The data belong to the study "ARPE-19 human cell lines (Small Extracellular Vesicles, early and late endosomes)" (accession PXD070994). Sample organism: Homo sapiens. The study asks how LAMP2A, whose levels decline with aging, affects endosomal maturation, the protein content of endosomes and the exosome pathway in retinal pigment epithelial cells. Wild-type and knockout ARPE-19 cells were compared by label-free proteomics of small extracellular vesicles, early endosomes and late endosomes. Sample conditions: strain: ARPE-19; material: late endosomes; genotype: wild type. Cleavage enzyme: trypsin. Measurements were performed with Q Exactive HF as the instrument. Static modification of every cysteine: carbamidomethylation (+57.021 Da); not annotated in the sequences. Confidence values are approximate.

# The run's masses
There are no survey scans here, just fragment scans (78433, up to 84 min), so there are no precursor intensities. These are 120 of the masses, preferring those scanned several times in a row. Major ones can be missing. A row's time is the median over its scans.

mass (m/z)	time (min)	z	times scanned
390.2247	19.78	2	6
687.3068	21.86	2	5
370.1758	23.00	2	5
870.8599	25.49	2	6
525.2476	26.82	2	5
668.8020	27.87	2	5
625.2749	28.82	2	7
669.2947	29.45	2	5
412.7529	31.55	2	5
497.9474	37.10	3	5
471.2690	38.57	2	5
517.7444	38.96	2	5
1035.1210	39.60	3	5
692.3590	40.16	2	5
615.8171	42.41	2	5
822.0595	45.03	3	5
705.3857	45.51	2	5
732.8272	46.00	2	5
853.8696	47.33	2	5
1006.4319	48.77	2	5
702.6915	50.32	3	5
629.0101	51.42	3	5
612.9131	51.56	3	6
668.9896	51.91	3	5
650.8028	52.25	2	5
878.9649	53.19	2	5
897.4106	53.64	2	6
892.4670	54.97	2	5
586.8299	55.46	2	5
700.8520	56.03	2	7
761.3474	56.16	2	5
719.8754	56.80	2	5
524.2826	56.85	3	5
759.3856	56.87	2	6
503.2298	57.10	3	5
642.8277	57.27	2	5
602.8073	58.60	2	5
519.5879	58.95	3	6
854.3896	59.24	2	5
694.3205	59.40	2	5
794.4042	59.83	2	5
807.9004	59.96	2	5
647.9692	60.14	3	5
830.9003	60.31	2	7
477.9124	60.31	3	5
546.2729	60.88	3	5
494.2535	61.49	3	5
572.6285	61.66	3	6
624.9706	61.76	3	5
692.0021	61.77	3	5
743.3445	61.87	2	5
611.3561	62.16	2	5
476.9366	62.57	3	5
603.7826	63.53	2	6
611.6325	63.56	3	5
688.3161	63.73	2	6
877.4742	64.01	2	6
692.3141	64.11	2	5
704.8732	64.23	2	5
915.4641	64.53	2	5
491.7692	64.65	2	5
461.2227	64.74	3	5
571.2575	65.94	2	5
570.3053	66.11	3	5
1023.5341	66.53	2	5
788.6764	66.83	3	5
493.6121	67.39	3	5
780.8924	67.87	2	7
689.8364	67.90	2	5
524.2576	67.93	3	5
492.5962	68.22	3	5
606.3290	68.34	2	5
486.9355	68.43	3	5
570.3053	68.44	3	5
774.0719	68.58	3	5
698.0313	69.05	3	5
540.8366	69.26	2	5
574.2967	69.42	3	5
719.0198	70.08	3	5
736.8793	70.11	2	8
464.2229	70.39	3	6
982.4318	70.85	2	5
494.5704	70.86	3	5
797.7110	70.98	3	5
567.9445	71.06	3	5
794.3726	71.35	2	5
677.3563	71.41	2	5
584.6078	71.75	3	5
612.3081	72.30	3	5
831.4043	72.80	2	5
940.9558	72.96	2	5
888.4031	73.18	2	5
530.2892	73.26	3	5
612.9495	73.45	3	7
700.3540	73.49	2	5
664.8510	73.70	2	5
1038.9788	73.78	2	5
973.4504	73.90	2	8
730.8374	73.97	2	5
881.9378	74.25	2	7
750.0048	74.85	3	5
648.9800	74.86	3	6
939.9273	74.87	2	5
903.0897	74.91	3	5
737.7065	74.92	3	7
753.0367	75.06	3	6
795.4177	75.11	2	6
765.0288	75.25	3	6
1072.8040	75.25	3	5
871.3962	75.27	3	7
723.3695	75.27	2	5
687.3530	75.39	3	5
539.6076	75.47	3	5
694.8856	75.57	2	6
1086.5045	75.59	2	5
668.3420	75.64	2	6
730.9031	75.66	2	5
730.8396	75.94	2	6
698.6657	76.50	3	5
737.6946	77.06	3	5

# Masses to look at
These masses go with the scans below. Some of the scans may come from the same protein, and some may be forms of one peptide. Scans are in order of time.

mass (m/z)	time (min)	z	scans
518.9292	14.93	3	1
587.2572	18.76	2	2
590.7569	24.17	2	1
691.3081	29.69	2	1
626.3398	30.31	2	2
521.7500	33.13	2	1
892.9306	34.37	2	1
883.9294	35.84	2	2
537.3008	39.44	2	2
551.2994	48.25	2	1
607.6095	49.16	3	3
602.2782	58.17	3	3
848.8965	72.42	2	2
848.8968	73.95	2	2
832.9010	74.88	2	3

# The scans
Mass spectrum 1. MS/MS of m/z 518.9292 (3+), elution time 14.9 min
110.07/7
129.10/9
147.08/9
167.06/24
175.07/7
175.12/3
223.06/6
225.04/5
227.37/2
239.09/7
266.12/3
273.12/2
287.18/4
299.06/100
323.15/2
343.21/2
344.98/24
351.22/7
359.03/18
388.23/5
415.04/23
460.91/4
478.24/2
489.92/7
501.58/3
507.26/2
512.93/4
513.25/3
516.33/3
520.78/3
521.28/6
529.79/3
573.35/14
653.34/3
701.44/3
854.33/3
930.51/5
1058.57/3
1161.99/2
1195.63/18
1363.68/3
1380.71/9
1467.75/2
Sequence: SSGQHQNDKGKNVR
Estimated confidence: high
Other possibilities: n/a
Identified fragments: Imm-H 110.07 | a2 147.08 | b2 175.07 | y1 175.12 | int SGQ 273.12 | y5 2+ 287.18 | int GQH 323.15 | y6 2+ 351.22 | y3 388.23 | y12 3+ 460.91 | y13 3+ 489.92 | parent-H2O 3+ 512.93 | parent-NH3 3+ 513.25 | y4 516.33 | y9-H2O 2+ 520.78 | y9-NH3 2+ 521.28 | y9 2+ 529.79 | y5 573.35 | y11-H2O 2+ 653.34 | y6 701.44 | b8 854.33 | y8 930.51 | y9 1058.57 | y10 1195.63 | y12-NH3 1363.68 | y12 1380.71 | y13 1467.75

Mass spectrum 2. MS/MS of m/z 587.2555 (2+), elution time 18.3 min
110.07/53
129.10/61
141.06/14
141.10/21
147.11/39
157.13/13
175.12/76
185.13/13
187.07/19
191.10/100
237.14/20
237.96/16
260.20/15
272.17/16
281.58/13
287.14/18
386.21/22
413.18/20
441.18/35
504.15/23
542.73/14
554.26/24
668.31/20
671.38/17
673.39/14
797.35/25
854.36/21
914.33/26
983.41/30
Sequence: SSEHINEGETA
Estimated confidence: high
Other possibilities: n/a
Identified fragments: Imm-H 110.07 | int EG 187.07 | y2 191.10 | a4 413.18 | b4 441.18 | b10 2+ 542.73 | b5 554.26 | b6 668.31 | b7 797.35 | b8 854.36 | b9 983.41

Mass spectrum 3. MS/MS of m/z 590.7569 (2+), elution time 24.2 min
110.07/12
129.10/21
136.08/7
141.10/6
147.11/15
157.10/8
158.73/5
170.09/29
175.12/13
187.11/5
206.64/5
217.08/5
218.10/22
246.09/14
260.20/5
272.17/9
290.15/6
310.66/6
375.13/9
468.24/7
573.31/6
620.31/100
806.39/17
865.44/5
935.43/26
Sequence: NMEADPGQYR
Estimated confidence: medium
Other possibilities: n/a
Identified fragments: Imm-Y 136.08 | y1 175.12 | a2 218.10 | b2 246.09 | y5 2+ 310.66 | b3 375.13 | y5 620.31 | y7 806.39 | y8 935.43

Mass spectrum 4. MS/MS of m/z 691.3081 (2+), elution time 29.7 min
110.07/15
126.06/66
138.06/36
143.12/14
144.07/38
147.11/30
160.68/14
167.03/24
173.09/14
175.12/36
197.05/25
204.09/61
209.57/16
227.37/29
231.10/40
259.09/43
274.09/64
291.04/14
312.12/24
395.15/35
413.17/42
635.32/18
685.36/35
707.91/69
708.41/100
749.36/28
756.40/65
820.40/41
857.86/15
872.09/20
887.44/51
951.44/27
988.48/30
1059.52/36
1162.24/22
Sequence: EEATMANEALM[Oxidation]R
Estimated confidence: high
Other possibilities: n/a
Identified fragments: y1 175.12 | a2 231.10 | b2 259.09 | b3-H2O 312.12 | b4-H2O 413.17 | y5 635.32 | y6-CH4SO 685.36 | y6 749.36 | y7-CH4SO 756.40 | y7 820.40 | y8-CH4SO 887.44 | y8 951.44

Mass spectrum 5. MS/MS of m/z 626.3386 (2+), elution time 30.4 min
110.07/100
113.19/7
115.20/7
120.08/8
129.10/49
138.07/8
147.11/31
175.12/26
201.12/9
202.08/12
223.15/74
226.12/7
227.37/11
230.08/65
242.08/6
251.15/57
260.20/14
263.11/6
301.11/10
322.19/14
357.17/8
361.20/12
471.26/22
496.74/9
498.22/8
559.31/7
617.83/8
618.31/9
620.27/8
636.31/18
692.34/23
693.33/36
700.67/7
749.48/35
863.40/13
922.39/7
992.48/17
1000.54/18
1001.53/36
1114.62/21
Sequence: HLQEQLNELK
Estimated confidence: high
Other possibilities: n/a
Identified fragments: Imm-H 110.07 | y1-H2O 129.10 | y1 147.11 | a2 223.15 | b2 251.15 | y2 260.20 | b3-H2O 361.20 | b8 2+ 496.74 | parent-NH3 2+ 617.83 | b5-H2O 618.31 | b5 636.31 | b8 992.48 | y8 1001.53 | y9 1114.62

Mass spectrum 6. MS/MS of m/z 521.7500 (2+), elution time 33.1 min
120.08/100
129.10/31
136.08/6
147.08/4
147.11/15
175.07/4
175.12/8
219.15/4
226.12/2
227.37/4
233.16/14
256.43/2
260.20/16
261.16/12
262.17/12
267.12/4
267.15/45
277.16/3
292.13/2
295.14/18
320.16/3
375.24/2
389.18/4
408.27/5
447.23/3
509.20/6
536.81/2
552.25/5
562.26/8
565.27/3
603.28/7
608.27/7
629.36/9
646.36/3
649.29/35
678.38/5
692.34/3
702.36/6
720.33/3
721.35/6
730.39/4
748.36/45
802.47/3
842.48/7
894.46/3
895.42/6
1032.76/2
Sequence: FFVSS[Formyl]SQGR
Estimated confidence: medium
Other possibilities: FFVSSS[Formyl]QGR (very low)
Positional isomers that this scan does not fully resolve.
Identified fragments for the leading candidate: Imm-F 120.08 | y1 175.12 | a2 267.15 | b2 295.14 | y4 447.23 | y5 562.26 | y6 649.29 | y7 748.36 | y8 895.42

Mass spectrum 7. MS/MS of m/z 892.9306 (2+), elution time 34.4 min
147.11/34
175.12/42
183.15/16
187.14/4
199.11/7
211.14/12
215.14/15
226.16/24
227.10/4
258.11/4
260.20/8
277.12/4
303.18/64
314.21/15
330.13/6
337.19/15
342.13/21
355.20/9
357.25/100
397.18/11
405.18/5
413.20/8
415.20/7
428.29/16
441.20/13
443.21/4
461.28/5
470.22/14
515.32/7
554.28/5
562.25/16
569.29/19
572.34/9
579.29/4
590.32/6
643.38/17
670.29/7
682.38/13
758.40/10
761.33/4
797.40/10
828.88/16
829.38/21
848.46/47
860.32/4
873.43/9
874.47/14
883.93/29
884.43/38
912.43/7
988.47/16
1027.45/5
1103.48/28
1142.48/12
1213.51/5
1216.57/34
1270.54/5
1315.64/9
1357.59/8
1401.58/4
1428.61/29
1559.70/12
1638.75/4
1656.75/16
Sequence: KPEDVLDDDDAGSAPLK
Estimated confidence: high
Other possibilities: n/a
Identified fragments: y1 147.11 | int PL-CO 183.15 | int PE-CO 199.11 | int PL 211.14 | b2 226.16 | int PE 227.10 | y2 260.20 | b3-H2O 337.19 | int PED 342.13 | b3 355.20 | y3 357.25 | y4 428.29 | int PEDV 441.20 | int DVLD 443.21 | b4 470.22 | y5 515.32 | int PEDVL 554.28 | b5 569.29 | y6 572.34 | y7 643.38 | b13-H2O 2+ 670.29 | b6 682.38 | y8 758.40 | b7 797.40 | y16 2+ 828.88 | y9 873.43 | parent-H2O 2+ 883.93 | parent-NH3 2+ 884.43 | b8 912.43 | y10 988.47 | b9 1027.45 | y11 1103.48 | b10 1142.48 | b11 1213.51 | y12 1216.57 | b12 1270.54 | y13 1315.64 | b13 1357.59 | b14 1428.61 | y15 1559.70 | b16 1638.75 | y16 1656.75

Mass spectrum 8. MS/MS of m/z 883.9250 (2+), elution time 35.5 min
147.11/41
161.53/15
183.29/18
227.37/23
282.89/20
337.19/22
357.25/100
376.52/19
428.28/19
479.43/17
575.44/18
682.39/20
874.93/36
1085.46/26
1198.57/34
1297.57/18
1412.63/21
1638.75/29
Sequence: KPEDVLDDD[Dehydrated]DAGSAPLK
Estimated confidence: very low
Other possibilities: KPEDVLDDDD[Dehydrated]AGSAPLK (very low); KPEDVLD[Dehydrated]DDDAGSAPLK (very low); KPEDVLDD[Dehydrated]DDAGSAPLK (very low)
Positional isomers that this scan does not fully resolve.
Identified fragments for the leading candidate: y1 147.11 | b3-H2O 337.19 | y3 357.25 | y4 428.28 | b6 682.39 | parent-H2O 2+ 874.93 | y11 1085.46 | y12 1198.57 | y14 1412.63 | y16 1638.75

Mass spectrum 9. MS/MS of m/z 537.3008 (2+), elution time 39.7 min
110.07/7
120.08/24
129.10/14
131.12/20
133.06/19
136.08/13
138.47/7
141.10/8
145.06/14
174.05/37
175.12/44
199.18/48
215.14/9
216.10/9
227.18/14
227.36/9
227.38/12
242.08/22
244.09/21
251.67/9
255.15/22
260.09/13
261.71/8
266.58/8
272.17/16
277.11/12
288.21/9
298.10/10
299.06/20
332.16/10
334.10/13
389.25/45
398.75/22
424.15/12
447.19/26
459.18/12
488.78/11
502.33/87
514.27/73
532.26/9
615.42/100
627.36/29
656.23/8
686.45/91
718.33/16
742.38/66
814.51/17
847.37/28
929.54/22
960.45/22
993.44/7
Sequence: GSDQAIITLR
Estimated confidence: high
Other possibilities: n/a
Identified fragments: b2 145.06 | y1 175.12 | int II-CO 199.18 | int IT 215.14 | int DQ-CO 216.10 | int II 227.18 | b3-H2O 242.08 | int DQ 244.09 | b3 260.09 | y2 288.21 | y3 389.25 | y7-H2O 2+ 398.75 | b5 459.18 | y4 502.33 | y5 615.42 | y6 686.45 | y7 814.51 | y8 929.54

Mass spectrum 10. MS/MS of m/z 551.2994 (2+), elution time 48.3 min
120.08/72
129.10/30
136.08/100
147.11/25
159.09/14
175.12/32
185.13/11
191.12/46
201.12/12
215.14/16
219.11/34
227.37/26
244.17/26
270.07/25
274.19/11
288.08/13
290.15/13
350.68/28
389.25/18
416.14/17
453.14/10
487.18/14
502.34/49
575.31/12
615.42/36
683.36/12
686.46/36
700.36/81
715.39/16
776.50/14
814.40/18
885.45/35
Against scan 9, this peptide measures about 28.00 Da heavier. Recurring here: that scan's y1, y3, y4, y5 and y6. Shifted by that mass: scan 9's b3 to 288.08, b5 to 487.18.
Sequence: [Formyl]-GSDQAIITLR
Estimated confidence: medium
Other possibilities: GS[Formyl]DQAIITLR (very low)
Positional isomers that this scan does not fully resolve.
Identified fragments for the leading candidate: y1 175.12 | b3-H2O 270.07 | b3 288.08 | y3 389.25 | b4 416.14 | b5 487.18 | y4 502.34 | y5 615.42 | y6 686.46 | b8 814.40

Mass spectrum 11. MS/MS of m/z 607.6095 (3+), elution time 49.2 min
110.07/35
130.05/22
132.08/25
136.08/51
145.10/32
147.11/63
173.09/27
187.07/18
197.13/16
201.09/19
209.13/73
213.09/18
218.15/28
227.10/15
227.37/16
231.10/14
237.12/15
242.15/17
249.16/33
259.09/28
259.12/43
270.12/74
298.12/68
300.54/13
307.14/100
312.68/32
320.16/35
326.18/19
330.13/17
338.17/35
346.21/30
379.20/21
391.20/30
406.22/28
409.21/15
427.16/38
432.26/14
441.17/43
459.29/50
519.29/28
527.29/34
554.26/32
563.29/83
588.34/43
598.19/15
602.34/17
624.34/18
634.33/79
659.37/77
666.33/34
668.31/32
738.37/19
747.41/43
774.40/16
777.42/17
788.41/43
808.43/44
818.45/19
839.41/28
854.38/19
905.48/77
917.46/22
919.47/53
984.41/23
Relative to scan 2, this peptide measures about 647.31 Da heavier. Shared peaks include that scan's b4, b5, b6 and b8.
Sequence: SSEHINEGETAM[Oxidation]LVCK
Estimated confidence: high
Other possibilities: n/a
Identified fragments: Imm-H 110.07 | y1 147.11 | y2 307.14 | y3 406.22 | b4 441.17 | y4 519.29 | b5 554.26 | y5 666.33 | b6 668.31 | b8 854.38

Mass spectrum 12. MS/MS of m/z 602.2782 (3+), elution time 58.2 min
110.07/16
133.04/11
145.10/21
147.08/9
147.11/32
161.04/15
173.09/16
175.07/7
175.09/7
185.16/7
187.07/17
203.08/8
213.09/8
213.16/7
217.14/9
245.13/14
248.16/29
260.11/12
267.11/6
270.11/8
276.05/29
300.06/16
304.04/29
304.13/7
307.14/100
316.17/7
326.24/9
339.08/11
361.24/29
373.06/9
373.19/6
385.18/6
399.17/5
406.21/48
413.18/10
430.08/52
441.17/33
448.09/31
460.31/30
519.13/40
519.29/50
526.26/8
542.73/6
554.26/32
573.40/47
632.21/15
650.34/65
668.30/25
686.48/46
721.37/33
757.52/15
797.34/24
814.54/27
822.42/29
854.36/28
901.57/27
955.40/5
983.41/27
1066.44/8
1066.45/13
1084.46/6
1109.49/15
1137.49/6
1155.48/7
Against scan 11, the neutral mass is about 15.99 Da lighter. Shared peaks include scan 11's b4, b5, b6, b8, y1, y2, y3 and y4. Moved by the same mass: scan 11's y5 to 650.34.
Sequence: SSEHINEGETAMLVCK
Estimated confidence: high
Other possibilities: n/a
Identified fragments: Imm-H 110.07 | Imm-C(cam) 133.04 | int TA-CO 145.10 | a2 147.08 | y1 147.11 | int TA 173.09 | b2 175.07 | int AM-CO 175.09 | int LV-CO 185.16 | int EG 187.07 | int AM 203.08 | int LV 213.16 | int ML-CO 217.14 | int ML 245.13 | int VC 260.11 | int EH 267.11 | int TAM 304.13 | y2 307.14 | int AML 316.17 | int LVC 373.19 | b7 2+ 399.17 | y3 406.21 | a4 413.18 | b4 441.17 | y4 519.29 | a5 526.26 | b10 2+ 542.73 | b5 554.26 | y5 650.34 | b6 668.30 | y6 721.37 | b7 797.34 | y7 822.42 | b8 854.36 | b9 983.41 | b10-H2O 1066.44 | b10 1084.46 | b11-H2O 1137.49 | b11 1155.48

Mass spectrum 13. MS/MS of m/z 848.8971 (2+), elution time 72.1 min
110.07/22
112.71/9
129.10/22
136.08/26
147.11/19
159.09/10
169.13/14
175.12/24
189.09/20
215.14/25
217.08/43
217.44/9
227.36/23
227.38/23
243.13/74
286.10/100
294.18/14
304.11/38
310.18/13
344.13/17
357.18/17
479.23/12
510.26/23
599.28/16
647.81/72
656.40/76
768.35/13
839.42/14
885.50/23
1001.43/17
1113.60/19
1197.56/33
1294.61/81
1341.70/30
Sequence: SESVPPVTDWAW[Dioxidation]YK
Estimated confidence: low
Other possibilities: SESVPPVTDW[Dioxidation]AWYK (low)
Positional isomers that this scan does not fully resolve.
Identified fragments for the leading candidate: y1-H2O 129.10 | Imm-Y 136.08 | y1 147.11 | Imm-W 159.09 | a2 189.09 | b2 217.08 | b3-H2O 286.10 | int VPP 294.18 | b3 304.11 | y2 310.18 | int PPVTD 510.26 | y4 599.28 | y10 2+ 647.81 | y7 1001.43 | y9 1197.56 | y10 1294.61

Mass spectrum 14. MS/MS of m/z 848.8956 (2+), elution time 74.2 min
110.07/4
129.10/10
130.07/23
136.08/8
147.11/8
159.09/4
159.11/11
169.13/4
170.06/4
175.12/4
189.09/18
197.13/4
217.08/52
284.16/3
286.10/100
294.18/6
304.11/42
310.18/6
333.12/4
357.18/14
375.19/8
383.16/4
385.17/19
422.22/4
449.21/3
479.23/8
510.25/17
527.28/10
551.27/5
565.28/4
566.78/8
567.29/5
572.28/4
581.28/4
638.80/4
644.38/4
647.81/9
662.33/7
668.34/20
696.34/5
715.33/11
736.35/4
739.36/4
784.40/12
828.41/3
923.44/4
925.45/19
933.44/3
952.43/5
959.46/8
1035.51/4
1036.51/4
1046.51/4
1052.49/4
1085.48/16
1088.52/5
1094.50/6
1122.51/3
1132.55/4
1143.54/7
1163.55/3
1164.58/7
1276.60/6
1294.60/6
Sequence: SESVPPVTDW[Dioxidation]AWYK
Estimated confidence: very low
Other possibilities: n/a
Identified fragments: y1-H2O 129.10 | Imm-Y 136.08 | y1 147.11 | Imm-W 159.09 | int VP-CO 169.13 | a2 189.09 | int VP 197.13 | b2 217.08 | int SVP 284.16 | b3-H2O 286.10 | int VPP 294.18 | b3 304.11 | y2 310.18 | b4-H2O 385.17 | y3-NH3 479.23 | int PPVTD 510.25 | y4 567.29 | y10-H2O 2+ 638.80 | y10 2+ 647.81 | y10-H2O 1276.60 | y10 1294.60

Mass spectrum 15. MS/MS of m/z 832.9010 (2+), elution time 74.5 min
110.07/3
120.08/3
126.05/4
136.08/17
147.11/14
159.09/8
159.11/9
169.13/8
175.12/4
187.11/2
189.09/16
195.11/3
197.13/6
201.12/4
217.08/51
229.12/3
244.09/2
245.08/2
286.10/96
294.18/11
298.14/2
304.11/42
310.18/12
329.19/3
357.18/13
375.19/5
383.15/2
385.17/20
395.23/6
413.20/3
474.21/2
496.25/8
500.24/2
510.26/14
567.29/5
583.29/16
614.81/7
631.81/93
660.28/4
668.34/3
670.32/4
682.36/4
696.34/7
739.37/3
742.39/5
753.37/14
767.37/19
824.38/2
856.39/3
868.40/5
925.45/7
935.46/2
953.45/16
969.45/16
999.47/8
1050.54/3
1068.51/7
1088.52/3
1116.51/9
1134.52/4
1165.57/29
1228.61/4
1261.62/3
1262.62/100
Sequence: SESVPPVTDWAWYK
Estimated confidence: high
Other possibilities: n/a
Identified fragments: Imm-Y 136.08 | y1 147.11 | Imm-W 159.09 | int SV-CO 159.11 | int VP-CO 169.13 | int SV 187.11 | a2 189.09 | int PP 195.11 | int VP 197.13 | int VT 201.12 | b2 217.08 | b3-H2O 286.10 | int VPP 294.18 | b3 304.11 | y2 310.18 | b4-H2O 385.17 | int PPVT 395.23 | int ESVP 413.20 | y3 496.25 | b5 500.24 | int PPVTD 510.26 | y4 567.29 | y9 2+ 583.29 | y10 2+ 631.81 | int PVTDWA 670.32 | int PPVTDW 696.34 | y5 753.37 | parent-NH3 2+ 824.38 | y6 868.40 | y7 969.45 | y8 1068.51 | y9 1165.57 | y10 1262.62

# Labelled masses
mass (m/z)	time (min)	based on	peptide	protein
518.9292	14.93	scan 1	SSGQHQNDKGKNVR	BSG
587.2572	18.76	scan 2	SSEHINEGETA	BSG
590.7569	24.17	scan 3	NMEADPGQYR (uncertain)	BSG, if the peptide is right
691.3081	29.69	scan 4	EEATMANEALM[Oxidation]R	NF2
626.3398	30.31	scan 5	HLQEQLNELK	NF2
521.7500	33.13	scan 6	FFVSS[Formyl]SQGR (site uncertain)	BSG
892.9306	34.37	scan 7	KPEDVLDDDDAGSAPLK	BSG
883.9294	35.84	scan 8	KPEDVLDDD[Dehydrated]DAGSAPLK (only a guess)	BSG, if the peptide is right
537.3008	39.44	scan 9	GSDQAIITLR	BSG
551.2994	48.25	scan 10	[Formyl]-GSDQAIITLR (site uncertain)	BSG
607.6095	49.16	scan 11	SSEHINEGETAM[Oxidation]LVCK	BSG
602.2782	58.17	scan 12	SSEHINEGETAMLVCK	BSG
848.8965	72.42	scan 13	SESVPPVTDWAW[Dioxidation]YK (site uncertain)	BSG
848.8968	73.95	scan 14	SESVPPVTDW[Dioxidation]AWYK (only a guess)	BSG, if the peptide is right
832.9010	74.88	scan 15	SESVPPVTDWAWYK	BSG

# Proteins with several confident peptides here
- Scans 1, 2, 6, 7, 9, 10, 11, 12, 13 and 15: 7 peptides of Basigin (BSG, P35613). These scans cover residues 228-257, 274-282, 308-317 and 350-380 of its 385 residues. Scans 3, 8 and 14 may belong here too.
- Scans 4 and 5: 2 peptides of Merlin (NF2, P35240). These scans cover residues 365-376 and 534-543 of its 595 residues.